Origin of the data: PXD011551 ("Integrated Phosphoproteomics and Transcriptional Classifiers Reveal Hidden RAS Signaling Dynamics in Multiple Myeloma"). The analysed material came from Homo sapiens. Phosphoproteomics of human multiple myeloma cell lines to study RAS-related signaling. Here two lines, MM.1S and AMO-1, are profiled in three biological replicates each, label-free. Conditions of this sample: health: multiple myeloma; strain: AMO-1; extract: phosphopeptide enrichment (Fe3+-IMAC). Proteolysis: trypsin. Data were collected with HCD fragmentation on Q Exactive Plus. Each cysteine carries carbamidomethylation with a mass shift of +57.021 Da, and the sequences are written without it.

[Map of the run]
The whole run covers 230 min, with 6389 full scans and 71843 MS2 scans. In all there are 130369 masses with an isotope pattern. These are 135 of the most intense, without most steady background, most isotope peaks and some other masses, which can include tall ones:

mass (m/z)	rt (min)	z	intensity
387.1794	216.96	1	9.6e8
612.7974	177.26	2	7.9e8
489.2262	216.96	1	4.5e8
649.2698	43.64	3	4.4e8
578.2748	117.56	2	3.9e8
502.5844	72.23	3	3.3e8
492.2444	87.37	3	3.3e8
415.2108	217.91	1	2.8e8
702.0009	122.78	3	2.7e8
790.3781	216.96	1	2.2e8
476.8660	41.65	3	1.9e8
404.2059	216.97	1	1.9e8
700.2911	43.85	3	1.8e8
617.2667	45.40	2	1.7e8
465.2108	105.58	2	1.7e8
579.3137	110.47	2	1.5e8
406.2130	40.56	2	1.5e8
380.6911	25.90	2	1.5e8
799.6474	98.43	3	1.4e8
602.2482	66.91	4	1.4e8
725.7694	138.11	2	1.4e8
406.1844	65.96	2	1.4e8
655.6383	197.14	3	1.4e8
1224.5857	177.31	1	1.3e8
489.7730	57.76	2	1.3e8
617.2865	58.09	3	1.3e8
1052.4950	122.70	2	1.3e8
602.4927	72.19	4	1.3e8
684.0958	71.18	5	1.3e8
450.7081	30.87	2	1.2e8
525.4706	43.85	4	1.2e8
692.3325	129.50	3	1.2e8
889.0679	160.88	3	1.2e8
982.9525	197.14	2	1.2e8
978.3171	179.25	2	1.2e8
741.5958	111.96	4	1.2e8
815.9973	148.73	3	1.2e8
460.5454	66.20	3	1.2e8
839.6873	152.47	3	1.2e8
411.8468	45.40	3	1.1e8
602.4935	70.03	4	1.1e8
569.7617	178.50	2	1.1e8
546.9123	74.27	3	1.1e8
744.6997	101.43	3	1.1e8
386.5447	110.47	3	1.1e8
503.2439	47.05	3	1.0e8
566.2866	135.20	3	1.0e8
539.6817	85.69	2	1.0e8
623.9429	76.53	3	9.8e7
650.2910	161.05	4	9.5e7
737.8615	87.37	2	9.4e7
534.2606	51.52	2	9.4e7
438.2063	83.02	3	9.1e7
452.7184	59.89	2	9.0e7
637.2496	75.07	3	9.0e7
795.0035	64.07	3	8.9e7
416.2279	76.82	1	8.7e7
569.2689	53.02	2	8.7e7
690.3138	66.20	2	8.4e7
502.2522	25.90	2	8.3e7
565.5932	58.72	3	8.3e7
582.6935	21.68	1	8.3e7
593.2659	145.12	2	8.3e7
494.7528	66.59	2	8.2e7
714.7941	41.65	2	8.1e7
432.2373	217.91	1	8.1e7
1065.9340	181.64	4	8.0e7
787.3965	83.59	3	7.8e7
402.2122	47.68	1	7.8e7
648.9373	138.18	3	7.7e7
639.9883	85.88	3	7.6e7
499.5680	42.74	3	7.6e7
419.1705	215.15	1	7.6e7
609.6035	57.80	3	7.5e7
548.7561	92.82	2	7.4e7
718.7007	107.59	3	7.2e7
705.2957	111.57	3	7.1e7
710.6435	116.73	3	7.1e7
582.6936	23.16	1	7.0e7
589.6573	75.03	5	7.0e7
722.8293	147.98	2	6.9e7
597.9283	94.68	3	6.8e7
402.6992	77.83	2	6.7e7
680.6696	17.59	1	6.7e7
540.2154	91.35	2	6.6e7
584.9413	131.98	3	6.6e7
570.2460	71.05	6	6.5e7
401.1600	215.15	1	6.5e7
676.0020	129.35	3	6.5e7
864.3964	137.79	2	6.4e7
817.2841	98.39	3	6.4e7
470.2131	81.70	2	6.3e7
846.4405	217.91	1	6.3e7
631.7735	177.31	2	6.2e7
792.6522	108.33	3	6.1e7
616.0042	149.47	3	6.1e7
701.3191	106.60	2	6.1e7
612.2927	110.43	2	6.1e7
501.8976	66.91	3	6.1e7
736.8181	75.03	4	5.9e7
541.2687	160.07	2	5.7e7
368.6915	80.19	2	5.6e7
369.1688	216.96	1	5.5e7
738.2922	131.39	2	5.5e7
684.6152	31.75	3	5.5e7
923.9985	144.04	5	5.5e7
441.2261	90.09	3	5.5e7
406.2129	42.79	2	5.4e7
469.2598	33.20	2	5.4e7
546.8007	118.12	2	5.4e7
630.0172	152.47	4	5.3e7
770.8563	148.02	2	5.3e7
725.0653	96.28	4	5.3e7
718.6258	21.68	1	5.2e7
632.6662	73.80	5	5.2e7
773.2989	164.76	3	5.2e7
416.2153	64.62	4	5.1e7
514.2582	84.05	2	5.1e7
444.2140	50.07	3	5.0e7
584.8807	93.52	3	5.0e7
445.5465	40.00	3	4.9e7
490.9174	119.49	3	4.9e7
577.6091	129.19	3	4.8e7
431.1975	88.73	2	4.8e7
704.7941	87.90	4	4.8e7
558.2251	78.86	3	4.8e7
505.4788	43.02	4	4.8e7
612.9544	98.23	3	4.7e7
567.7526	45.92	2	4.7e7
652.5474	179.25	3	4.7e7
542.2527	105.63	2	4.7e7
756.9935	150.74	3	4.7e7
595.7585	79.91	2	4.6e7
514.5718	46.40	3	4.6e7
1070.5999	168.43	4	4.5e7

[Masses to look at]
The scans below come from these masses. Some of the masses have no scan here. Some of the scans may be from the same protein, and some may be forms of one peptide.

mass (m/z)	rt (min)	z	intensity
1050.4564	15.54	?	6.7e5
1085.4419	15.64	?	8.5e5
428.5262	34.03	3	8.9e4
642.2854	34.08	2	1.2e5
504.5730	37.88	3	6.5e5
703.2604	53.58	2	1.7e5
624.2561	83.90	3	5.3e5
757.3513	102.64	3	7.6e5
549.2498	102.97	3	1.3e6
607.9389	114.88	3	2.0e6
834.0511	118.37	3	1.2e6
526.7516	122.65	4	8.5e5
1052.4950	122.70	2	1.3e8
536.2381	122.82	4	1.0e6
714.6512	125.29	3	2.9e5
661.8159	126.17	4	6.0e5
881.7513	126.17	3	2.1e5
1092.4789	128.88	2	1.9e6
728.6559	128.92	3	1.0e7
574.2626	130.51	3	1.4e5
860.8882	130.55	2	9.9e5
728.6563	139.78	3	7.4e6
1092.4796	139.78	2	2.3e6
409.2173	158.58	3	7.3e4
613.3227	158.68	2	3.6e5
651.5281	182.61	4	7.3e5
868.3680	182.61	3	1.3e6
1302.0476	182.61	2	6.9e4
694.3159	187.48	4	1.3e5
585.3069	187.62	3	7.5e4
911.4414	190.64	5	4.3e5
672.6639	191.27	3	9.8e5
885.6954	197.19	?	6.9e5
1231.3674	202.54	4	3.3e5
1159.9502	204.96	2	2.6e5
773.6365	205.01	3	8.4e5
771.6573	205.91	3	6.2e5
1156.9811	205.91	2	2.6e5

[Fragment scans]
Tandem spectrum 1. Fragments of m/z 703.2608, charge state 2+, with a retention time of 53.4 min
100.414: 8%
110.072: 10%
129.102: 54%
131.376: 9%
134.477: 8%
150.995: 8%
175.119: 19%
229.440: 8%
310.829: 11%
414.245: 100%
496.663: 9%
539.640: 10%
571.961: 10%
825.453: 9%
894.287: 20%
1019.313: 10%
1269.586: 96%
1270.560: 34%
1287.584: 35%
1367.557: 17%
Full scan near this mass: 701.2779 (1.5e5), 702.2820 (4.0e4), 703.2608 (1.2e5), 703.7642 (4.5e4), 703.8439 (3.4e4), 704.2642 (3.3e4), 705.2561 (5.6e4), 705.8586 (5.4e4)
Interpreted peaks: nothing assigned
Sequence: no reliable match

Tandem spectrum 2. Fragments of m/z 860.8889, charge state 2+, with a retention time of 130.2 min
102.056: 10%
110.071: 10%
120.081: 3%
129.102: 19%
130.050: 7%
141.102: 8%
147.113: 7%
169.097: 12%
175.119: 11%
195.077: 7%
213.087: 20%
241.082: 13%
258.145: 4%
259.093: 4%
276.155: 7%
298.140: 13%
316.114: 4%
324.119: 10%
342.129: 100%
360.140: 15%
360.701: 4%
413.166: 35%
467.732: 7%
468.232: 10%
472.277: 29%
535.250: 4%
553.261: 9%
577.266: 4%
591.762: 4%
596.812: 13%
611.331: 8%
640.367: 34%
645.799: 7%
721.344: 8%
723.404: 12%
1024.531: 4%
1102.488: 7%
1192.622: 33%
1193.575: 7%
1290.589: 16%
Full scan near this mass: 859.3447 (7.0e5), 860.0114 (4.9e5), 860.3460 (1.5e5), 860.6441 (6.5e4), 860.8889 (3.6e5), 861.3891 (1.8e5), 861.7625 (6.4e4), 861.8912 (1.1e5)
Interpreted peaks:
102.06,a_1
129.10,y_1-H2O
130.05,b_1
141.10,int. AP-CO
147.11,y_1
169.10,int. AP
241.08,b_2-H2O
258.15,y_2-H2O
259.09,b_2
276.16,y_2
298.14,int. PAE
342.13,b_3-H2O
360.14,b_3
413.17,b_4-H2O
472.28,y_4
596.81,y_12-H3PO4^2+
640.37,y_6
645.80,y_12^2+
723.40,y_7-H3PO4
1024.53,y_10-H3PO4
1192.62,y_12-H3PO4
1290.59,y_12
Sequence: (+42.01)-SETAPAETAT(+79.97)PAPVEK
ID confidence: 95%
Competing matches: nothing close
Source protein: Histone H1.5 (H1-5, P16401)

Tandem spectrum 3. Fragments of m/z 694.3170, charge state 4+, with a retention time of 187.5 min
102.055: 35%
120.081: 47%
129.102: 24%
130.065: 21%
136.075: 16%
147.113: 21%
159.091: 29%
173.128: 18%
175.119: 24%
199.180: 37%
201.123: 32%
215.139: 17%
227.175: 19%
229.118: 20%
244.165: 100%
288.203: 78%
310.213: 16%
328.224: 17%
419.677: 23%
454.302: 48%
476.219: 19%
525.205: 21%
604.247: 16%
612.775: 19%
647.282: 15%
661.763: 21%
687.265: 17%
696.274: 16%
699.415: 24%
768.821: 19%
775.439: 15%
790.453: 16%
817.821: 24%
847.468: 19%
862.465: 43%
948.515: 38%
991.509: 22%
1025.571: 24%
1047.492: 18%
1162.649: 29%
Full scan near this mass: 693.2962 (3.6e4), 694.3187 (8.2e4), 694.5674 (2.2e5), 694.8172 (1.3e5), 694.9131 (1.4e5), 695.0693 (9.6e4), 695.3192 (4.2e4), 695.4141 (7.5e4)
Interpreted peaks:
102.06,imm(E)
120.08,imm(F)
129.10,y_1-H2O
147.11,y_1
159.09,imm(W)
173.13,int. SL-CO
201.12,int. SL
229.12,int. DL
244.17,y_2
419.68,b_8-H3PO4^2+
454.30,y_4
476.22,b_9-H3PO4^2+
525.21,b_9^2+
612.78,b_11-H3PO4^2+
661.76,b_11^2+
775.44,y_7
862.47,y_8
991.51,y_9
Sequence: TDRGSHS(+79.97)DLWSSSSSLESSSFPLPK
ID confidence: 35%
Competing matches: TDRGS(+79.97)HSDLWSSSSSLESSSFPLPK (confidence 35%); T(+79.97)DRGSHSDLWSSSSSLESSSFPLPK (confidence 25%)
Positional isomers that this scan does not fully resolve.
Source protein: Protein KIBRA (WWC1, Q8IX03)
Probably mixed in: IITLTGPTNAIFK (2+, m/z 694.91): b_2 227.18, b_3 328.22, y_8 847.47, y_9 948.52, y_11 1162.65

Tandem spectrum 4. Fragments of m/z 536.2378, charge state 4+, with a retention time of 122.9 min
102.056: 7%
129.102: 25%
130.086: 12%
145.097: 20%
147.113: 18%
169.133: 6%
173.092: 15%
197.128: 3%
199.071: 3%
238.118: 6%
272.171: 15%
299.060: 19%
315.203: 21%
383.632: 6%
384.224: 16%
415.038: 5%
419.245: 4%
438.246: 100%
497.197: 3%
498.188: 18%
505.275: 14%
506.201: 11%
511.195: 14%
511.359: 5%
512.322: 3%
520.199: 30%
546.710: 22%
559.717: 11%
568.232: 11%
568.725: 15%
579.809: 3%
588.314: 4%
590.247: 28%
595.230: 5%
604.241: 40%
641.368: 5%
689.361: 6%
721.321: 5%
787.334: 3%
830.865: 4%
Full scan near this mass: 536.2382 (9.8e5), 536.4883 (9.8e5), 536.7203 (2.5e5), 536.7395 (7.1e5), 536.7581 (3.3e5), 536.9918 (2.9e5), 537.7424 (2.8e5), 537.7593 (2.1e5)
Interpreted peaks:
102.06,imm(E)
129.10,y_1-H2O
130.09,y_1-NH3
147.11,y_1
199.07,b_2-H3PO4
315.20,y_3
384.22,y_4-H3PO4
419.25,y_8-H3PO4^2+
512.32,y_5-H3PO4
641.37,y_6-H3PO4
721.32,y_6-H2O
830.87,b_16^2+
Sequence: S(+79.97)ETAPAETATPAPVEKS(+79.97)PAK
ID confidence: 35%
Competing matches: SETAPAETAT(+79.97)PAPVEKS(+79.97)PAK (confidence 35%); SET(+79.97)APAETATPAPVEKS(+79.97)PAK (confidence 10%); SETAPAET(+79.97)ATPAPVEKS(+79.97)PAK (confidence 5%)
Positional isomers that this scan does not fully resolve.
Source protein: Histone H1.5 (H1-5, P16401)

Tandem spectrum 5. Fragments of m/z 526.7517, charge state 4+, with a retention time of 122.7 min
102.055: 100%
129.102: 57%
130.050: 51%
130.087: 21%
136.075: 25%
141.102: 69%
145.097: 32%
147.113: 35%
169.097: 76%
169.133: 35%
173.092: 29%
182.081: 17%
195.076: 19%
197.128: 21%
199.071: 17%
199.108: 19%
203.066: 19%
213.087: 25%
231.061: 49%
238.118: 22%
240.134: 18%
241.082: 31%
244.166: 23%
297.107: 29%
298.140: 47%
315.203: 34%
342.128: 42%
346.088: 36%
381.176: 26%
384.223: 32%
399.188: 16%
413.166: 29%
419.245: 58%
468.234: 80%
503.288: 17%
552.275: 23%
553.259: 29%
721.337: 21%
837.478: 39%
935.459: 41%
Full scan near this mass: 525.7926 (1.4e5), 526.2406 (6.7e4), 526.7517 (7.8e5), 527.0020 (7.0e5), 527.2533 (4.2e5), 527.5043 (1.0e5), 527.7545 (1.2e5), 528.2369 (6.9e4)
Interpreted peaks:
102.06,a_1
129.10,y_1-H2O
130.05,b_1
130.09,y_1-NH3
141.10,int. AP-CO
145.10,int. TA-CO
147.11,y_1
169.10,int. AP
169.13,int. PV-CO
173.09,int. TA
197.13,int. PV
199.11,int. TP
240.13,int. APA
241.08,b_2-H2O
298.14,int. PAE
315.20,y_3
342.13,b_3-H2O
384.22,y_4-H3PO4
399.19,int. ETAP
413.17,b_4-H2O
419.25,y_8-H3PO4^2+
468.23,y_8^2+
503.29,y_10-H3PO4^2+
552.28,y_10^2+
837.48,y_8-H3PO4
935.46,y_8
Sequence: (+42.01)-SETAPAETATPAPVEKS(+79.97)PAK
ID confidence: 90%
Competing matches: nothing close
Source protein: Histone H1.5 (H1-5, P16401)

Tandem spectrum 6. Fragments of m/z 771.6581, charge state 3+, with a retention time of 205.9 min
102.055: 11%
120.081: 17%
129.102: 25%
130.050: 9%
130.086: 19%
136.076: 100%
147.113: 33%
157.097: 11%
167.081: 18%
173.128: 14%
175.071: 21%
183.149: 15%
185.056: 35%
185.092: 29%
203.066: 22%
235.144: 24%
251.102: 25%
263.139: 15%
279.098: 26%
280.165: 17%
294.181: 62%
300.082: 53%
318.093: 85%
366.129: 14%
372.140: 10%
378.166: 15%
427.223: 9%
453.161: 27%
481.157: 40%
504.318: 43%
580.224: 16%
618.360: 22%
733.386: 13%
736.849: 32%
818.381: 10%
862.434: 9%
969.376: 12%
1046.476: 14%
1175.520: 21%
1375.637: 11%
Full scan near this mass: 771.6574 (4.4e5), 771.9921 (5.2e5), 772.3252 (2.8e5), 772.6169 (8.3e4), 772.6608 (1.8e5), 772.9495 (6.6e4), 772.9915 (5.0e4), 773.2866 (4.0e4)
Interpreted peaks:
102.06,imm(E)
120.08,imm(F)
129.10,y_1-H2O
130.09,y_1-NH3
136.08,imm(Y)
147.11,y_1
157.10,int. PS-CO
167.08,int. PS-H2O
175.07,a_2
185.06,b_2-H2O
185.09,int. PS
203.07,b_2
235.14,int. YV-CO
251.10,int. DY-CO
263.14,int. YV
279.10,int. DY
294.18,y_2
300.08,b_3-H2O
318.09,b_3
366.13,int. SDY
378.17,int. DYV
453.16,a_4
481.16,b_4
504.32,y_4
580.22,b_5
618.36,y_5
733.39,y_6
736.85,y_13-H3PO4^2+
818.38,y_14-H3PO4^2+
862.43,y_7
1046.48,y_9-H3PO4
1175.52,y_10-H3PO4
1375.64,y_12-H3PO4
Sequence: DSDYVYPSLES(+79.97)DEDNPIFK
ID confidence: 90%
Competing matches: DSDYVYPS(+79.97)LESDEDNPIFK (confidence 5%)
Positional isomers that this scan does not fully resolve.
Source protein: Lysine-specific demethylase PHF2 (PHF2, O75151)

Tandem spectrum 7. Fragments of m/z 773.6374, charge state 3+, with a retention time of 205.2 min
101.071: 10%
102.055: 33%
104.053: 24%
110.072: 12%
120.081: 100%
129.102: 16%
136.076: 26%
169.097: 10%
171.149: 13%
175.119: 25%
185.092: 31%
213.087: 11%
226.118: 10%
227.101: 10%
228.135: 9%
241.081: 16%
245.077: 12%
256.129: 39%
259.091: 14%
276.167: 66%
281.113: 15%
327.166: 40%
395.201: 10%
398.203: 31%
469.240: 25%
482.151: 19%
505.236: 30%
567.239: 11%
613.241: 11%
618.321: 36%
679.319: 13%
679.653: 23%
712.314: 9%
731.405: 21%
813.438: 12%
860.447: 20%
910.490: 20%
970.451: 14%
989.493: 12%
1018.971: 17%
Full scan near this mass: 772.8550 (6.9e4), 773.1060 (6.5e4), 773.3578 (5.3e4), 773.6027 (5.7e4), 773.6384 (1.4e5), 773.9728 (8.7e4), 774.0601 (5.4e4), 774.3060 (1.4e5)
Interpreted peaks:
102.06,a_1
104.05,imm(M)
175.12,y_1
241.08,b_2-H2O
259.09,b_2
276.17,y_2
505.24,y_4
613.24,b_6-H3PO4
618.32,y_5
731.41,y_6
860.45,y_7
989.49,y_8
Sequence: EEGS(+79.97)DIEDEDMEELLNDTR
ID confidence: 99%
Competing matches: nothing close
Source protein: ATP-dependent RNA helicase DDX55 (DDX55, Q8NHQ9)

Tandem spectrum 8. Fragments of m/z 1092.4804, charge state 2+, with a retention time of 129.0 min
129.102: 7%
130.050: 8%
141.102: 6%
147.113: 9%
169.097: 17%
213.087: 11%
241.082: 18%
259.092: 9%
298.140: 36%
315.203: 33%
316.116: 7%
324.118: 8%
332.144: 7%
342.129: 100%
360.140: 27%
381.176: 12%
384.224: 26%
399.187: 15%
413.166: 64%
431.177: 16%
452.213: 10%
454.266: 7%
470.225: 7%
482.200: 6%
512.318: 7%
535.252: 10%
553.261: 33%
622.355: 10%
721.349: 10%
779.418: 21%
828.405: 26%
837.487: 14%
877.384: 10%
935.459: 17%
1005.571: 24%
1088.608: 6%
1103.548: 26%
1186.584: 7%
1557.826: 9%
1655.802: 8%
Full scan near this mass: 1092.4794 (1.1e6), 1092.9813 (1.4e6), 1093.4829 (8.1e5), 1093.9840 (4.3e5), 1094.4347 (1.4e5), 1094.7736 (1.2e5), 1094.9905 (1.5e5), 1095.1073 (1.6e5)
Relative to scan 5, the neutral mass is about 79.97 Da heavier. The peaks in common include scan 5's b_1, y_1, y_3 and y_8.
Interpreted peaks:
129.10,y_1-H2O
130.05,b_1
141.10,int. AP-CO
147.11,y_1
169.10,int. AP
241.08,b_2-H2O
259.09,b_2
298.14,int. PAE
315.20,y_3
332.14,a_3
342.13,b_3-H2O
360.14,b_3
384.22,y_4-H3PO4
399.19,int. ETAP
413.17,b_4-H2O
431.18,b_4
454.27,int. PVEK
470.23,int. PAETA
482.20,y_4
512.32,y_5-H3PO4
622.36,int. PAPVEK
828.41,y_16-H3PO4^2+
837.49,y_8-H3PO4
935.46,y_8
1005.57,y_10-H3PO4
1103.55,y_10
1186.58,y_11-H3PO4
1655.80,y_16-H3PO4
Sequence: (+42.01)-SETAPAETAT(+79.97)PAPVEKS(+79.97)PAK
ID confidence: 90%
Competing matches: (+42.01)-SETAPAET(+79.97)ATPAPVEKS(+79.97)PAK (confidence 5%)
Positional isomers that this scan does not fully resolve.
Source protein: Histone H1.5 (H1-5, P16401)

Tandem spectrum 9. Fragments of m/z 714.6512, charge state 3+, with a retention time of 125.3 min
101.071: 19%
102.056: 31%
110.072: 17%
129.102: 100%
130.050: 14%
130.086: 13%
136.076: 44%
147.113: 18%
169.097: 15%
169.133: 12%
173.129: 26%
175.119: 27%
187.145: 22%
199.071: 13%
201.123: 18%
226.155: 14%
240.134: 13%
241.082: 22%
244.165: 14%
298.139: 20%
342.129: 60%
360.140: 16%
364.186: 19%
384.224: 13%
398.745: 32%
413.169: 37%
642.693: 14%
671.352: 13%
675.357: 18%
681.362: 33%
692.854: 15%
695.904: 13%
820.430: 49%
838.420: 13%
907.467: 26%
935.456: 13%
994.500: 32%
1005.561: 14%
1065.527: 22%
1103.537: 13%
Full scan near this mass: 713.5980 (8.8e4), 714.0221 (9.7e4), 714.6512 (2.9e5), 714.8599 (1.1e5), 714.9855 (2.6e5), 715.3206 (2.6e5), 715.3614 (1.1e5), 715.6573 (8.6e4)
Relative to scan 8, the neutral mass is about 42.01 Da lighter. The peaks in common include that scan's y_1, y_8 and y_10.
Interpreted peaks:
102.06,imm(E)
129.10,y_1-H2O
130.09,y_1-NH3
147.11,y_1
199.07,b_2-H3PO4
201.12,y_2-NH3
384.22,y_4-H3PO4
838.42,y_7
935.46,y_8
1005.56,y_10-H3PO4
1103.54,y_10
Sequence: S(+79.97)ETAPAETATPAPVEKS(+79.97)PAK
ID confidence: 70%
Competing matches: SETAPAETAT(+79.97)PAPVEKS(+79.97)PAK (confidence 10%); SET(+79.97)APAETATPAPVEKS(+79.97)PAK (confidence 5%)
Positional isomers that this scan does not fully resolve.
Source protein: Histone H1.5 (H1-5, P16401)

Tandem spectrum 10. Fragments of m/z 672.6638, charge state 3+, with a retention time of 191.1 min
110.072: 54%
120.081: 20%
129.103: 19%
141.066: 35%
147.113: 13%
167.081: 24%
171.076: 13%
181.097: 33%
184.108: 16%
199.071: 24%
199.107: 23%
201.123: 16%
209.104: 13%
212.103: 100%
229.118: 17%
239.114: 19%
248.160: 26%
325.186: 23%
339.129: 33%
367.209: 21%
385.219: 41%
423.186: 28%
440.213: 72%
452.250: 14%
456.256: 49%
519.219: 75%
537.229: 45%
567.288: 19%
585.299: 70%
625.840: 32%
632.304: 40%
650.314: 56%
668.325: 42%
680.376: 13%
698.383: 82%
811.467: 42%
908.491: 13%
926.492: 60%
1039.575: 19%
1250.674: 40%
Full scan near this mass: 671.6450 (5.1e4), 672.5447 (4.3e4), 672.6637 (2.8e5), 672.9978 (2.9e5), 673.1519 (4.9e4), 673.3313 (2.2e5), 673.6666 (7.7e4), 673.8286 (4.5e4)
Interpreted peaks:
110.07,imm(H)
129.10,y_1-H2O
147.11,y_1
181.10,int. PT-H2O
184.11,y_3-H2O^2+
199.07,b_2-H2O
199.11,int. PT
201.12,int. LD-CO
209.10,int. AH
212.10,int. PN
229.12,int. LD
239.11,int. HT
248.16,y_2
325.19,int. IPN
367.21,y_3-H2O
385.22,y_3
440.21,int. PNLD
456.26,y_4
567.29,y_5-H2O
585.30,y_5
625.84,y_11^2+
668.33,b_7-H3PO4
680.38,y_6-H2O
698.38,y_6
811.47,y_7
908.49,y_8-H2O
926.49,y_8
1039.58,y_9
1250.67,y_11
Sequence: ESAS(+79.97)PTIPNLDLLEAHTK
ID confidence: 75%
Competing matches: ES(+79.97)ASPTIPNLDLLEAHTK (confidence 20%)
Positional isomers that this scan does not fully resolve.
Source protein: Lysine-specific demethylase PHF2 (PHF2, O75151)

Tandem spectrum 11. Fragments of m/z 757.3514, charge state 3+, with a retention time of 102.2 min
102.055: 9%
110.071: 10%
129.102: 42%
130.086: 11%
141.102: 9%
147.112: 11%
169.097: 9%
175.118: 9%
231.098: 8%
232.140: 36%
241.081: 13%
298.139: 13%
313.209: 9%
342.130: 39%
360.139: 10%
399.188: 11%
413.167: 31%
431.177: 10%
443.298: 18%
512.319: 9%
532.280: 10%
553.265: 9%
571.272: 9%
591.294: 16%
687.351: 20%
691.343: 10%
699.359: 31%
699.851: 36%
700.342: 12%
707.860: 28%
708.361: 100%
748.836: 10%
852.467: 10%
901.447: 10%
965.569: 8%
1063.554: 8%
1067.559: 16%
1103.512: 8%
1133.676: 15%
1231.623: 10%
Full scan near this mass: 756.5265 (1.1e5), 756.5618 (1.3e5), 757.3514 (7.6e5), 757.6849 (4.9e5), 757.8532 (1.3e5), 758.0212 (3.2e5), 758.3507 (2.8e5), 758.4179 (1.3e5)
Interpreted peaks:
102.06,imm(E)
129.10,y_1-H2O
130.09,y_1-NH3
147.11,y_1
443.30,y_4
512.32,y_5-H3PO4
532.28,y_9^2+
852.47,y_17-H3PO4^2+
901.45,y_17^2+
965.57,y_9-H3PO4
1063.55,y_9
1133.68,y_11-H3PO4
Sequence: S(+79.97)ETAPAETATPAPVEKS(+79.97)PAKK
ID confidence: 80%
Competing matches: SET(+79.97)APAETATPAPVEKS(+79.97)PAKK (confidence 10%)
Positional isomers that this scan does not fully resolve.
Source protein: Histone H1.5 (H1-5, P16401)

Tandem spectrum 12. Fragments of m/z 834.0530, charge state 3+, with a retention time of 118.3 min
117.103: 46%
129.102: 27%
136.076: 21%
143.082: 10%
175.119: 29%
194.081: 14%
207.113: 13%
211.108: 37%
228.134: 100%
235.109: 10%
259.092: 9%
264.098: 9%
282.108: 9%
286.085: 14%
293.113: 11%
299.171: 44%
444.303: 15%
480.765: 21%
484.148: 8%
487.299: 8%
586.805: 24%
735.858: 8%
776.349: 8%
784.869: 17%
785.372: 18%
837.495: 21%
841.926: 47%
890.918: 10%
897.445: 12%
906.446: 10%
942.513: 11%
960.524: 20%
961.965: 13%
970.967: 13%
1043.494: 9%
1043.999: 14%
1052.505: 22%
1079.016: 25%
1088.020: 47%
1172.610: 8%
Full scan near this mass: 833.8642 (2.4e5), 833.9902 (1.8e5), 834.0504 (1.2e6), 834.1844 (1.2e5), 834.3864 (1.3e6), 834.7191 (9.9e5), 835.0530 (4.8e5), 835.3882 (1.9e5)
Interpreted peaks:
136.08,imm(Y)
175.12,y_1
211.11,b_2-NH3
228.13,b_2
259.09,int. EE
299.17,b_3
444.30,y_3
480.77,y_8^2+
586.81,y_10^2+
841.93,y_16-H2O^2+
906.45,y_17-H2O^2+
942.51,y_8-H2O
960.52,y_8
970.97,y_18-H2O^2+
1172.61,y_10
Sequence: VQAY(+79.97)EEPSVASSPN(+0.98)GKESDLRR
ID confidence: 60%
Competing matches: nothing close
Source protein: Ribonucleases P/MRP protein subunit POP1 (POP1, Q99575), if the peptide is right

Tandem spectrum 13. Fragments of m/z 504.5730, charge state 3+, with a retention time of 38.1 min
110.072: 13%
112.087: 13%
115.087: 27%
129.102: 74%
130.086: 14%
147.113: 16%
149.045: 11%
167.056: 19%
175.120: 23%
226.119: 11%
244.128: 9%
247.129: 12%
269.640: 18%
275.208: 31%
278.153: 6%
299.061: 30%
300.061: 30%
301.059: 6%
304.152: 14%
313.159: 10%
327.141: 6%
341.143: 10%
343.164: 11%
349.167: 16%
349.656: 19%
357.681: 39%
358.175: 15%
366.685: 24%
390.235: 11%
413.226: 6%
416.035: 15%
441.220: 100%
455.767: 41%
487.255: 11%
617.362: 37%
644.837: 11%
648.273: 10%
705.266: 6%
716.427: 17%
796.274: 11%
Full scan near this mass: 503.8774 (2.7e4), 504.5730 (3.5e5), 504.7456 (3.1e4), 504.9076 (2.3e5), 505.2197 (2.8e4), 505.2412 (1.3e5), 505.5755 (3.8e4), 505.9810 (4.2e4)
Interpreted peaks:
112.09,imm(R-NH3)
129.10,y_1-H2O
130.09,y_1-NH3
147.11,y_1
244.13,y_4-NH3^2+
269.64,b_5-H3PO4^2+
275.21,y_2
313.16,b_3-H3PO4
343.16,int. LND
349.66,b_6-H3PO4^2+
358.18,int. NDK
390.24,y_3
441.22,b_4-H3PO4
617.36,y_5
716.43,y_6
796.27,b_6
Sequence: S(+79.97)RSQPCVLNDKK
ID confidence: 50%
Competing matches: SRS(+79.97)QPCVLNDKK (confidence 50%)
Positional isomers that this scan does not fully resolve.
Source protein: Protein FAM53B (FAM53B, Q14153)

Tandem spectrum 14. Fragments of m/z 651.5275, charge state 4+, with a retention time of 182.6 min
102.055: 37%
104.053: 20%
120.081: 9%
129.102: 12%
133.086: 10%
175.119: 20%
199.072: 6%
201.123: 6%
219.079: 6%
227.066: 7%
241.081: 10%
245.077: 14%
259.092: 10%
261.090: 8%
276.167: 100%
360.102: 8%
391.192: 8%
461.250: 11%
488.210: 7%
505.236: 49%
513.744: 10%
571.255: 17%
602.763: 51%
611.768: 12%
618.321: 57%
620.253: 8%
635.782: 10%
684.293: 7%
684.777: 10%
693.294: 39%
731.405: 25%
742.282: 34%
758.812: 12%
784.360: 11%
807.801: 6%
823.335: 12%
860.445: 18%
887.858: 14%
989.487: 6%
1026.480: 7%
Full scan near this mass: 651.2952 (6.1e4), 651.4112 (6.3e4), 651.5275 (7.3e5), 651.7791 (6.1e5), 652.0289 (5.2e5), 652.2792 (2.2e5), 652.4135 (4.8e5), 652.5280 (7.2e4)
Relative to scan 7, the neutral mass is about 284.19 Da heavier. Shared peaks include scan 7's y_1, y_2, y_4, y_5, y_6, y_7 and y_8.
Interpreted peaks:
102.06,imm(E)
104.05,imm(M)
175.12,y_1
227.07,int. ED-H2O
241.08,int. EE-H2O
245.08,int. ED
259.09,int. EE
261.09,int. ME
276.17,y_2
360.10,int. DED
391.19,y_3
488.21,y_4-NH3
505.24,y_4
513.74,b_9-H3PO4^2+
571.26,b_10-H3PO4^2+
618.32,y_5
620.25,b_10^2+
635.78,b_11-H3PO4^2+
684.78,b_11^2+
693.29,b_12-H3PO4^2+
731.41,y_6
742.28,b_12^2+
758.81,b_13-H3PO4^2+
784.36,b_7-H3PO4
807.80,b_13^2+
823.34,b_14-H3PO4^2+
860.45,y_7
887.86,b_15-H3PO4^2+
989.49,y_8
1026.48,b_9-H3PO4
Sequence: KREEGS(+79.97)DIEDEDMEELLNDTR
ID confidence: 99%
Competing matches: nothing close
Source protein: ATP-dependent RNA helicase DDX55 (DDX55, Q8NHQ9)

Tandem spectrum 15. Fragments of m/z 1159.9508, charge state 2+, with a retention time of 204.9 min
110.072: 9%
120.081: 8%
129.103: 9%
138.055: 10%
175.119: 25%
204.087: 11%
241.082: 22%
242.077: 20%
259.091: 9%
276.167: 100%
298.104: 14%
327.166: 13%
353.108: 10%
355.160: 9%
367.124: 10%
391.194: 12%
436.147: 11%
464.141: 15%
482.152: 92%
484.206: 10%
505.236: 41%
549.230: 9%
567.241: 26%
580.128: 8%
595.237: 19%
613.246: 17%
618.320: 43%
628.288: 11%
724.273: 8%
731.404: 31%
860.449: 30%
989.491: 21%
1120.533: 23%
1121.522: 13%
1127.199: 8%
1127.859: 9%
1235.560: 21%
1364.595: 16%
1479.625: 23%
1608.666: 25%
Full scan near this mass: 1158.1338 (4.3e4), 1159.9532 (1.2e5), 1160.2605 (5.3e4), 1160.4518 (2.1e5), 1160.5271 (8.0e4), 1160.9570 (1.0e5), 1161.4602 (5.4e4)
Same neutral mass as scan 7, in a different charge state and at about the same time. Recurring here: scan 7's b_2, y_1, y_2, y_4, y_5, y_6, y_7 and y_8.
Interpreted peaks:
175.12,y_1
241.08,b_2-H2O
259.09,b_2
276.17,y_2
298.10,b_3-H2O
391.19,y_3
505.24,y_4
580.13,b_5-H2O
613.25,b_6-H3PO4
618.32,y_5
731.40,y_6
860.45,y_7
989.49,y_8
1120.53,y_9
1235.56,y_10
1364.60,y_11
1479.63,y_12
1608.67,y_13
Sequence: EEGS(+79.97)DIEDEDMEELLNDTR
ID confidence: 99%
Competing matches: nothing close
Source protein: ATP-dependent RNA helicase DDX55 (DDX55, Q8NHQ9)

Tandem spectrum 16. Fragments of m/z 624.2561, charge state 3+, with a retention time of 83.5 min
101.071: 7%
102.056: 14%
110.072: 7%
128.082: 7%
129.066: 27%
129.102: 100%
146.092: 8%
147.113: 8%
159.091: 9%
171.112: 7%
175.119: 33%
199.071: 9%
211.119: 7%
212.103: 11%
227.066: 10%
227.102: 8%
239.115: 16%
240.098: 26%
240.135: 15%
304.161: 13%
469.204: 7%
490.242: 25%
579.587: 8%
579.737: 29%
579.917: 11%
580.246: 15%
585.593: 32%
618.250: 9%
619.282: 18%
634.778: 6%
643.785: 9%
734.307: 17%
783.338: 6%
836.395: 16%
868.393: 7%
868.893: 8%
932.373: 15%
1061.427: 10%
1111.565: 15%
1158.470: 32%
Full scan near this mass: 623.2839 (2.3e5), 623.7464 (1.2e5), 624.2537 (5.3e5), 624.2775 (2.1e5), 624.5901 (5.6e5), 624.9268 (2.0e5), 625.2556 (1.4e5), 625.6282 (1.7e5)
Interpreted peaks:
101.07,a_1
102.06,imm(E)
159.09,imm(W)
175.12,y_1
227.10,int. PE
239.12,b_2-H2O
240.10,b_2-NH3
304.16,y_2
469.20,b_4-H2O
490.24,y_3
579.74,y_9-H3PO4^2+
618.25,prec-H2O^3+
619.28,y_4
643.79,y_10-H3PO4^2+
734.31,y_5
932.37,y_7-H3PO4
1061.43,y_8-H3PO4
1158.47,y_9-H3PO4
Sequence: QQTEKPES(+79.97)EDEWER
ID confidence: 99%
Competing matches: nothing close
Source protein: Pre-mRNA-splicing factor ATP-dependent RNA helicase DHX16 (DHX16, O60231)

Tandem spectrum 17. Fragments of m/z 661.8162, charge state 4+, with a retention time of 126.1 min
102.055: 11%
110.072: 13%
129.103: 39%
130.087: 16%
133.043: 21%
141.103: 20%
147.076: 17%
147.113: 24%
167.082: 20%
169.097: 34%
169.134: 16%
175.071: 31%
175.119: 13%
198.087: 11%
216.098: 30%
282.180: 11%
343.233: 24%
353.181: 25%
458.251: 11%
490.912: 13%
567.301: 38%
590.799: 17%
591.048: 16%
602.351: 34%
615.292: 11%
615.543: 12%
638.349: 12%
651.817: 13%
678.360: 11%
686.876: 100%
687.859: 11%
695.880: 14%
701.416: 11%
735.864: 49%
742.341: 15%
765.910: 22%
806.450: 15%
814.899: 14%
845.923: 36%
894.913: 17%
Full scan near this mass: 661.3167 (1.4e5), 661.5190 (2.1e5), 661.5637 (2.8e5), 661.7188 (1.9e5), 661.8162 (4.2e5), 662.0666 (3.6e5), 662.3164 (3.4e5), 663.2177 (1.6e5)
Interpreted peaks:
110.07,imm(H)
133.04,imm(C(cam))
141.10,int. PA-CO
147.08,a_2
169.10,int. PA
175.07,b_2
175.12,y_1
198.09,int. SQ-H2O
216.10,int. SQ
282.18,int. PAI
353.18,int. PSPA
490.91,y_13^3+
567.30,y_5
638.35,y_12-H3PO4^2+
651.82,y_11^2+
686.88,y_13-H3PO4^2+
735.86,y_13^2+
742.34,b_8
765.91,y_15-H3PO4^2+
814.90,y_15^2+
845.92,y_16-H3PO4^2+
894.91,y_16^2+
Sequence: SSSQPSPAICSAPATLTPRS(+79.97)PHASR with an M+1 precursor
ID confidence: 35%
Competing matches: SSSQPSPAICSAPATLT(+79.97)PRSPHASR with an M+1 precursor (confidence 30%); SSSQPSPAICSAPAT(+79.97)LTPRSPHASR with an M+1 precursor (confidence 25%)
Positional isomers that this scan does not fully resolve.
Source protein: Adrenocortical dysplasia protein homolog (ACD, Q96AP0)

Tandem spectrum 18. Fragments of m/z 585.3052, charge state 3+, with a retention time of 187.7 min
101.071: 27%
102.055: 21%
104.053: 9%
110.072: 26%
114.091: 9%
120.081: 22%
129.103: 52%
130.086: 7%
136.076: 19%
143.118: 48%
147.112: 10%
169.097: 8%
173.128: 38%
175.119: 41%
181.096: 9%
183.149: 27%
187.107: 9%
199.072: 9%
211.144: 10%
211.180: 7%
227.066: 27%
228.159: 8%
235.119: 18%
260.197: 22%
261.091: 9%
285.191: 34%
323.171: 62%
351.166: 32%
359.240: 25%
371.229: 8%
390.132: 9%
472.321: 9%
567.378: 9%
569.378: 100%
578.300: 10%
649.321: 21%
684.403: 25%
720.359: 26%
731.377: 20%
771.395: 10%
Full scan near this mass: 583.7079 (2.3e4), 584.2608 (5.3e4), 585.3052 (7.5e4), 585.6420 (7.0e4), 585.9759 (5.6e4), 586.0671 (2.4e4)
Interpreted peaks:
101.07,imm(Q)
110.07,imm(H)
143.12,a_2
175.12,y_1
285.19,y_5^2+
359.24,y_3
371.23,int. LSGL
472.32,y_4
569.38,y_5
684.40,y_6
731.38,b_8-H3PO4
Sequence: GIPHS(+79.97)LSGLQDPIIAR
ID confidence: 45%
Competing matches: GIPHSLS(+79.97)GLQDPIIAR (confidence 45%)
Positional isomers that this scan does not fully resolve.
Source protein: Kinase D-interacting substrate of 220 kDa (KIDINS220, Q9ULH0)

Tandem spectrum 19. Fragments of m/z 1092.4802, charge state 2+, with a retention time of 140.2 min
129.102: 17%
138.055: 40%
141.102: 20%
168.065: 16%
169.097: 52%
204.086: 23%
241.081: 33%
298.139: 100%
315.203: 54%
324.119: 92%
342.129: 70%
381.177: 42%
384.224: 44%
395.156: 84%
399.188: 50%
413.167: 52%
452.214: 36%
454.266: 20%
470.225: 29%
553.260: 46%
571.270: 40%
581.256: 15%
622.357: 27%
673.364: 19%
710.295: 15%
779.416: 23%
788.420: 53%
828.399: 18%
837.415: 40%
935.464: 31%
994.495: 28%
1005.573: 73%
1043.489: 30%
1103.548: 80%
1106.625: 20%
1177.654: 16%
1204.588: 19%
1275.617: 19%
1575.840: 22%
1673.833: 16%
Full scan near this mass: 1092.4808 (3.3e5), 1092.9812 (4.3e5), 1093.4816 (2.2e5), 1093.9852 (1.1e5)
The same precursor as scan 8, but 11 min later. A modification may sit on another residue here, which would move the fragments between the two sites. Recurring here: that scan's y_3, y_8 and y_10.
Interpreted peaks:
129.10,y_1-H2O
141.10,int. AP-CO
169.10,int. AP
241.08,b_2-H3PO4
298.14,int. PAE
315.20,y_3
342.13,b_3-H3PO4
384.22,y_4-H3PO4
399.19,int. ETAP
413.17,b_4-H3PO4
454.27,int. PVEK
470.23,int. PAETA
571.27,int. PAETAT
581.26,b_6-H3PO4
622.36,int. PAPVEK
710.30,b_7-H3PO4
788.42,y_16-H3PO4^2+
828.40,y_16-H2O^2+
837.42,y_16^2+
935.46,y_8
1005.57,y_10-H3PO4
1043.49,prec-H3PO4^2+
1103.55,y_10
1106.63,y_11-H3PO4
1177.65,y_12-H3PO4
1204.59,y_11
1275.62,y_12
1575.84,y_16-H3PO4
1673.83,y_16
Sequence: (+42.01)-S(+79.97)ETAPAETATPAPVEKS(+79.97)PAK
ID confidence: 85%
Competing matches: (+42.01)-SET(+79.97)APAETATPAPVEKS(+79.97)PAK (confidence 10%)
Positional isomers that this scan does not fully resolve.
Source protein: Histone H1.5 (H1-5, P16401)

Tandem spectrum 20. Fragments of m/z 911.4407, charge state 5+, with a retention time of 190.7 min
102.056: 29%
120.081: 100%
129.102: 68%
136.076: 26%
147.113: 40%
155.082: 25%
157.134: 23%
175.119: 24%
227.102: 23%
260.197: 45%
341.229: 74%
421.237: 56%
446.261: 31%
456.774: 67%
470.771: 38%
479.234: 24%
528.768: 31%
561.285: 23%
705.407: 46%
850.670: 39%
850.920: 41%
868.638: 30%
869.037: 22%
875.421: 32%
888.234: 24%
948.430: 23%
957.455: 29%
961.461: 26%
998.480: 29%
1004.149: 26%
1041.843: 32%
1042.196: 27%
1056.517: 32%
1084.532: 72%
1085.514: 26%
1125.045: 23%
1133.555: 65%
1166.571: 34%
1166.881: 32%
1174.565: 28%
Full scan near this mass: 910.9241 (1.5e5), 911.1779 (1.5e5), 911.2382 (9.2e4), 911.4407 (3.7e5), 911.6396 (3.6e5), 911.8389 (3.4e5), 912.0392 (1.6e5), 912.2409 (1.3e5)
Interpreted peaks:
102.06,imm(E)
120.08,imm(F)
129.10,y_1-H2O
136.08,imm(Y)
147.11,y_1
157.13,a_2
260.20,y_2
341.23,b_3
446.26,y_4
479.23,b_9^2+
528.77,b_10^2+
561.29,y_5
705.41,b_7-H3PO4
948.43,y_16-H3PO4^2+
957.46,b_9
1056.52,b_10
1125.05,y_19-H3PO4^2+
Sequence: ALRPPTS(+79.97)PGVFGALQNFKEDKPKPVRDEYEYVS(+79.97)DDGELK with an M+1 precursor
ID confidence: 75%
Competing matches: ALRPPT(+79.97)SPGVFGALQNFKEDKPKPVRDEYEYVS(+79.97)DDGELK with an M+1 precursor (confidence 10%)
Positional isomers that this scan does not fully resolve.
Source protein: Lysine-specific demethylase PHF2 (PHF2, O75151)

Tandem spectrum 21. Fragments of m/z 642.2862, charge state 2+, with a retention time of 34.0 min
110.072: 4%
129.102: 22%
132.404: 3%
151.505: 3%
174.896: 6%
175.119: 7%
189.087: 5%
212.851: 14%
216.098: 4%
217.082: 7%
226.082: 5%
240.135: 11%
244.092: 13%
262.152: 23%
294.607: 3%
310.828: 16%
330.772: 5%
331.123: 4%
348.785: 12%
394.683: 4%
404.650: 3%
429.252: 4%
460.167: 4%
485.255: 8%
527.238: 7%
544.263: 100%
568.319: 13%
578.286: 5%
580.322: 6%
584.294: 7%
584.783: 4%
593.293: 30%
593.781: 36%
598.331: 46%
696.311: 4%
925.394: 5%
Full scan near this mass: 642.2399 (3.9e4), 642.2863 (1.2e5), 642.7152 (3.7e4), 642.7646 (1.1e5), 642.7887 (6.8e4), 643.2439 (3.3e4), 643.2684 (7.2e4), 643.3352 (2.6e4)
Interpreted peaks:
175.12,y_1
189.09,a_2
217.08,b_2
262.15,y_2
331.12,b_3
460.17,b_4
485.26,y_9-H3PO4^2+
593.29,prec-H3PO4^2+
598.33,y_6-H3PO4
696.31,y_6
Sequence: SENEKPGLS(+79.97)SR
ID confidence: 90%
Competing matches: SENEKPGLSS(+79.97)R (confidence 5%)
Positional isomers that this scan does not fully resolve.
Source protein: Ankyrin repeat domain-containing protein 12 (ANKRD12, Q6UB98)

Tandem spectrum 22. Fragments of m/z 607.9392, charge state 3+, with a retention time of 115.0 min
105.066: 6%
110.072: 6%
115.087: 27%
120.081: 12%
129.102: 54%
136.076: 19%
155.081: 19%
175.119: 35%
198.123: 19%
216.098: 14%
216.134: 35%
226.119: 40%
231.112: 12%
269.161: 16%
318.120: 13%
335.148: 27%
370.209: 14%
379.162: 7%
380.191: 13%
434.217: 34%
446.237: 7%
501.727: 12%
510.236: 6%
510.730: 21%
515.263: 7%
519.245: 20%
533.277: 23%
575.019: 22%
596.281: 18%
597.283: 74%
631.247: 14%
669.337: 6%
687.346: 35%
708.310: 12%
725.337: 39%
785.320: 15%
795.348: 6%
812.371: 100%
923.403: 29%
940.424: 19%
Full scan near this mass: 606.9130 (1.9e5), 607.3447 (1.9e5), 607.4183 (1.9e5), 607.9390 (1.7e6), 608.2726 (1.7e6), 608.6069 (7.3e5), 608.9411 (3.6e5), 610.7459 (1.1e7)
Interpreted peaks:
120.08,imm(F)
136.08,imm(Y)
155.08,int. PG
175.12,y_1
198.12,b_2-H2O
216.10,int. QS
216.13,b_2
226.12,int. PQ
318.12,y_2-NH3
335.15,y_2
379.16,int. SQY
380.19,int. PGPQ
434.22,y_3
446.24,b_4-H2O
510.24,y_8-H2O^2+
510.73,y_8-NH3^2+
519.25,y_8^2+
596.28,y_10^2+
597.28,y_4
631.25,b_5
687.35,b_7-H3PO4
708.31,y_5-NH3
725.34,y_5
785.32,b_7
795.35,y_6-NH3
812.37,y_6
923.40,y_7-NH3
940.42,y_7
Sequence: SKTFS(+79.97)PGPQSQYVCR
ID confidence: 70%
Competing matches: SKT(+79.97)FSPGPQSQYVCR (confidence 15%); S(+79.97)KTFSPGPQSQYVCR (confidence 10%)
Positional isomers that this scan does not fully resolve.
Source protein: Protein KIBRA (WWC1, Q8IX03)

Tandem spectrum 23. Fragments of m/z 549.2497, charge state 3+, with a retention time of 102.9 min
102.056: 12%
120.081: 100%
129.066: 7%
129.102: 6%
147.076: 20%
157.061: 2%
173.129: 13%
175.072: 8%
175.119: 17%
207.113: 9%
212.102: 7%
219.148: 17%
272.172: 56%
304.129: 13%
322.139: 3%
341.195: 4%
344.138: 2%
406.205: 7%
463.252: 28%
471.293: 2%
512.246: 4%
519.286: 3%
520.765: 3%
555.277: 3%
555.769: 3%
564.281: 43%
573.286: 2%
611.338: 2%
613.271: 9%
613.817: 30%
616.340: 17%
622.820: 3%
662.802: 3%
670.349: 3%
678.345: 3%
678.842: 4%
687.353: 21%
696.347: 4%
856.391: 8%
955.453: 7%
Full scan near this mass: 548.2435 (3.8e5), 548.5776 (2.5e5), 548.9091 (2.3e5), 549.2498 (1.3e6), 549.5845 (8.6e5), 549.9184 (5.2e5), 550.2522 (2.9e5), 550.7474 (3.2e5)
Interpreted peaks:
120.08,imm(F)
147.08,a_2
157.06,b_2-H2O
175.07,b_2
175.12,y_1
272.17,y_2
304.13,b_3-H2O
322.14,b_3
341.20,y_3-H3PO4
463.25,y_8-H3PO4^2+
512.25,y_8^2+
520.77,y_9-H3PO4^2+
564.28,y_10-H3PO4^2+
611.34,y_5-H3PO4
613.27,y_10^2+
613.82,y_11-H3PO4^2+
662.80,y_11^2+
687.35,y_12-H3PO4^2+
Sequence: SSFVSDNSLNRS(+79.97)PR
ID confidence: 98%
Competing matches: nothing close
Source protein: Ankyrin repeat domain-containing protein 12 (ANKRD12, Q6UB98)

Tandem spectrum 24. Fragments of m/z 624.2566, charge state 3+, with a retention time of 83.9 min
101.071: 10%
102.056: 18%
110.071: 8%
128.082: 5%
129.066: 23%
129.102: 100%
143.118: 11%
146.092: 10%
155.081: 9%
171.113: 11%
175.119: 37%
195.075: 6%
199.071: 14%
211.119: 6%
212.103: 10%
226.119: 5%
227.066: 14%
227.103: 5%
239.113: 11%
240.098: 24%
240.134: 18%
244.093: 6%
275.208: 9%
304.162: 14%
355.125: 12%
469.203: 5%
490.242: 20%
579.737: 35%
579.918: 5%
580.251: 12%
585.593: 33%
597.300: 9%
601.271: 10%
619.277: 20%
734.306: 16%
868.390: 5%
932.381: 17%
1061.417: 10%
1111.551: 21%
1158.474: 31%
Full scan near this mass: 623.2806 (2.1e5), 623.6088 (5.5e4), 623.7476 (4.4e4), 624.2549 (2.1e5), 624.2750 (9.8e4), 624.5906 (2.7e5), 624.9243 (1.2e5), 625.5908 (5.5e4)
The same precursor as scan 16 and at about the same time. Shared peaks include that scan's y_1, y_2, y_3, y_4 and y_5.
Interpreted peaks:
101.07,a_1
102.06,imm(E)
175.12,y_1
227.10,int. PE
239.11,b_2-H2O
240.10,b_2-NH3
304.16,y_2
469.20,b_4-H2O
490.24,y_3
579.74,y_9-H3PO4^2+
597.30,b_5-H2O
601.27,y_4-H2O
619.28,y_4
734.31,y_5
932.38,y_7-H3PO4
1061.42,y_8-H3PO4
1158.47,y_9-H3PO4
Sequence: QQTEKPES(+79.97)EDEWER
ID confidence: 99%
Competing matches: nothing close
Source protein: Pre-mRNA-splicing factor ATP-dependent RNA helicase DHX16 (DHX16, O60231)

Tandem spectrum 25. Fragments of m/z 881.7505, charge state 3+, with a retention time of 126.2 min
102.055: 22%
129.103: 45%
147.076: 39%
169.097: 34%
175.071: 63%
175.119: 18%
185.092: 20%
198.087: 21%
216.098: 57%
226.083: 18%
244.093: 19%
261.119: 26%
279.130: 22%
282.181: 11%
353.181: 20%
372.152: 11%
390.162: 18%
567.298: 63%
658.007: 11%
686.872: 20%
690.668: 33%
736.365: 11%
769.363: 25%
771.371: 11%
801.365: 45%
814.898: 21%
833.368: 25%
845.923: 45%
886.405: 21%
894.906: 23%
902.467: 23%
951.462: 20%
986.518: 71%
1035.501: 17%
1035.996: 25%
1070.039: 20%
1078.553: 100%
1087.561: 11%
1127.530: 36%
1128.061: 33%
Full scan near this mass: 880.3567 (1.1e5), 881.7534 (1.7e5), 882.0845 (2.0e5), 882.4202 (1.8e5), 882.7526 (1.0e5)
Interpreted peaks:
147.08,a_2
169.10,int. PA
175.07,b_2
175.12,y_1
185.09,int. PS
198.09,int. SQ-H2O
216.10,int. SQ
244.09,b_3-H2O
282.18,int. PAI
353.18,int. PSPA
372.15,b_4-H2O
390.16,b_4
567.30,y_5
686.87,y_13-H3PO4^2+
771.37,y_14^2+
814.90,y_15^2+
845.92,y_16-H3PO4^2+
886.41,y_16-NH3^2+
894.91,y_16^2+
902.47,y_17-H3PO4^2+
951.46,y_17^2+
986.52,y_19-H3PO4^2+
1035.50,y_19^2+
1036.00,y_19^2+ 13C
1078.55,y_21-H3PO4^2+
1127.53,y_21^2+
Sequence: SSSQPSPAICSAPATLTPRS(+79.97)PHASR
ID confidence: 60%
Competing matches: SSSQPSPAICSAPATLT(+79.97)PRSPHASR (confidence 20%); SSSQPSPAICSAPAT(+79.97)LTPRSPHASR (confidence 5%)
Positional isomers that this scan does not fully resolve.
Source protein: Adrenocortical dysplasia protein homolog (ACD, Q96AP0)

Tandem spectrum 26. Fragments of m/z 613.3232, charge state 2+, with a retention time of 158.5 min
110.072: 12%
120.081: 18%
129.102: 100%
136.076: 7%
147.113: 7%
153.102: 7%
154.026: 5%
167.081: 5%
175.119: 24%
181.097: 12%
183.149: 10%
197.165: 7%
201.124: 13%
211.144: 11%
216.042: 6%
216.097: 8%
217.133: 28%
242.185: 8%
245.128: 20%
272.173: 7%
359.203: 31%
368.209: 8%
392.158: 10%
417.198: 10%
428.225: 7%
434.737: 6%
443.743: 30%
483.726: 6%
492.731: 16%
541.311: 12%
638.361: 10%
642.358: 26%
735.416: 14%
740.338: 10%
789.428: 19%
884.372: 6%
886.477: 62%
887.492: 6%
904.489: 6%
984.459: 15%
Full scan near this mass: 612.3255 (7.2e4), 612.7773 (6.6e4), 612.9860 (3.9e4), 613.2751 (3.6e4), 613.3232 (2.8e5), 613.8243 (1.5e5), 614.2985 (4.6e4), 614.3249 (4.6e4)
Interpreted peaks:
120.08,imm(F)
175.12,y_1
183.15,int. LP-CO
211.14,int. LP
242.19,b_2
245.13,y_2-NH3
359.20,y_3
428.23,y_4-H3PO4
443.74,y_8-H3PO4^2+
483.73,y_8-H2O^2+
492.73,y_8^2+
541.31,y_5-H3PO4
642.36,y_6-H3PO4
740.34,y_6
789.43,y_7-H3PO4
886.48,y_8-H3PO4
984.46,y_8
Sequence: KLPFTIS(+79.97)PSR
ID confidence: 98%
Competing matches: nothing close
Source protein: Ankyrin repeat domain-containing protein 12 (ANKRD12, Q6UB98)

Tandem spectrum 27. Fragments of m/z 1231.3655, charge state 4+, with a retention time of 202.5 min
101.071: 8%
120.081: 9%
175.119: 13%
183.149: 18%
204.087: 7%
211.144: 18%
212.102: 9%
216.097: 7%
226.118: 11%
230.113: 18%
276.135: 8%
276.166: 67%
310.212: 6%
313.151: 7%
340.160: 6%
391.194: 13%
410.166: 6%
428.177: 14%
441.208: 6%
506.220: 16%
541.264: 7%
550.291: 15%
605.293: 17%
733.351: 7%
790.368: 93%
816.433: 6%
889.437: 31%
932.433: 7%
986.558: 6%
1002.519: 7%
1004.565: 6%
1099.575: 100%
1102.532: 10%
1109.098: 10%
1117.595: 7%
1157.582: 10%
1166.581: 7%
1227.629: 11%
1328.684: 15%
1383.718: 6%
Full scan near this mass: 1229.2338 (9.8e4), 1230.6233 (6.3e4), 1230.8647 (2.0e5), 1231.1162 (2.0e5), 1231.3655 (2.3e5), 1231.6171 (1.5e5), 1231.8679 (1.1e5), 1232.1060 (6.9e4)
Interpreted peaks: nothing assigned
Sequence: no confident match

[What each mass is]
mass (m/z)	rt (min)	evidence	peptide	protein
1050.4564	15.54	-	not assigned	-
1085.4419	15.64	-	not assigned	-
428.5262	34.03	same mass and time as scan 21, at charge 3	SENEKPGLS(+79.97)SR (site uncertain)	ANKRD12
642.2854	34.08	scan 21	SENEKPGLS(+79.97)SR (site uncertain)	ANKRD12
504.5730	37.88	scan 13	S(+79.97)RSQPCVLNDKK (site uncertain)	FAM53B
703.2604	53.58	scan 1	not assigned	-
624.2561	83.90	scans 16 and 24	QQTEKPES(+79.97)EDEWER	DHX16
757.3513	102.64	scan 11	S(+79.97)ETAPAETATPAPVEKS(+79.97)PAKK (site uncertain)	H1-5
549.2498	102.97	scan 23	SSFVSDNSLNRS(+79.97)PR	ANKRD12
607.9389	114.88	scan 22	SKTFS(+79.97)PGPQSQYVCR (site uncertain)	WWC1
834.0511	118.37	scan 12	VQAY(+79.97)EEPSVASSPN(+0.98)GKESDLRR (uncertain)	POP1, if the peptide is right
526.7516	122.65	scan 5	(+42.01)-SETAPAETATPAPVEKS(+79.97)PAK	H1-5
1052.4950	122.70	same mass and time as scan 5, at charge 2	(+42.01)-SETAPAETATPAPVEKS(+79.97)PAK	H1-5
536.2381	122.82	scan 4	S(+79.97)ETAPAETATPAPVEKS(+79.97)PAK (site uncertain)	H1-5
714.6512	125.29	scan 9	S(+79.97)ETAPAETATPAPVEKS(+79.97)PAK (site uncertain)	H1-5
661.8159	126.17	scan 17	SSSQPSPAICSAPATLTPRS(+79.97)PHASR with an M+1 precursor (site uncertain)	ACD
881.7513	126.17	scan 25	SSSQPSPAICSAPATLTPRS(+79.97)PHASR (site uncertain)	ACD
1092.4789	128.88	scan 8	(+42.01)-SETAPAETAT(+79.97)PAPVEKS(+79.97)PAK (site uncertain)	H1-5
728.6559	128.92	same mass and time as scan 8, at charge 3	(+42.01)-SETAPAETAT(+79.97)PAPVEKS(+79.97)PAK (site uncertain)	H1-5
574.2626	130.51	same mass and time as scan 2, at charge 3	(+42.01)-SETAPAETAT(+79.97)PAPVEK	H1-5
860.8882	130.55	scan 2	(+42.01)-SETAPAETAT(+79.97)PAPVEK	H1-5
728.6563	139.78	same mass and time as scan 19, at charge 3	(+42.01)-S(+79.97)ETAPAETATPAPVEKS(+79.97)PAK (site uncertain)	H1-5
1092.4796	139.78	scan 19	(+42.01)-S(+79.97)ETAPAETATPAPVEKS(+79.97)PAK (site uncertain)	H1-5
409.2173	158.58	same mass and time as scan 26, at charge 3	KLPFTIS(+79.97)PSR	ANKRD12
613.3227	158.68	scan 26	KLPFTIS(+79.97)PSR	ANKRD12
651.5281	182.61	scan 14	KREEGS(+79.97)DIEDEDMEELLNDTR	DDX55
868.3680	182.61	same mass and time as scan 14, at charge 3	KREEGS(+79.97)DIEDEDMEELLNDTR	DDX55
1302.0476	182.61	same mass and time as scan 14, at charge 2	KREEGS(+79.97)DIEDEDMEELLNDTR	DDX55
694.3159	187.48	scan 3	TDRGSHS(+79.97)DLWSSSSSLESSSFPLPK (site uncertain)	WWC1
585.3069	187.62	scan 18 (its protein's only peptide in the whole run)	GIPHS(+79.97)LSGLQDPIIAR (site uncertain)	KIDINS220 (rests on one peptide)
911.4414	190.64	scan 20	ALRPPTS(+79.97)PGVFGALQNFKEDKPKPVRDEYEYVS(+79.97)DDGELK with an M+1 precursor (site uncertain)	PHF2
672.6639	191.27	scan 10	ESAS(+79.97)PTIPNLDLLEAHTK (site uncertain)	PHF2
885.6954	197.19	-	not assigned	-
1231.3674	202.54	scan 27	not assigned	-
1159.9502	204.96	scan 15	EEGS(+79.97)DIEDEDMEELLNDTR	DDX55
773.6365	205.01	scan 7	EEGS(+79.97)DIEDEDMEELLNDTR	DDX55
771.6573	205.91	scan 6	DSDYVYPSLES(+79.97)DEDNPIFK (site uncertain)	PHF2
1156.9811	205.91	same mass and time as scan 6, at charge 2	DSDYVYPSLES(+79.97)DEDNPIFK (site uncertain)	PHF2

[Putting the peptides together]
- Scans 2, 4, 5, 8, 9, 11 and 19: 3 peptides of Histone H1.5 (H1-5, P16401). These scans cover residues 2-22 of its 226 residues.
- Scans 3 and 22: 2 peptides of Protein KIBRA (WWC1, Q8IX03). These scans cover residues 251-275 and 927-941 of its 1113 residues.
- Scans 6, 10 and 20: 3 peptides of Lysine-specific demethylase PHF2 (PHF2, O75151). These scans cover residues 536-553, 649-687 and 872-890 of its 1096 residues.
- Scans 7, 14 and 15: 2 peptides of ATP-dependent RNA helicase DDX55 (DDX55, Q8NHQ9). These scans cover residues 539-559 of its 600 residues.
- Scans 21, 23 and 26: 3 peptides of Ankyrin repeat domain-containing protein 12 (ANKRD12, Q6UB98). These scans cover residues 61-70 and 1178-1202 of its 2062 residues.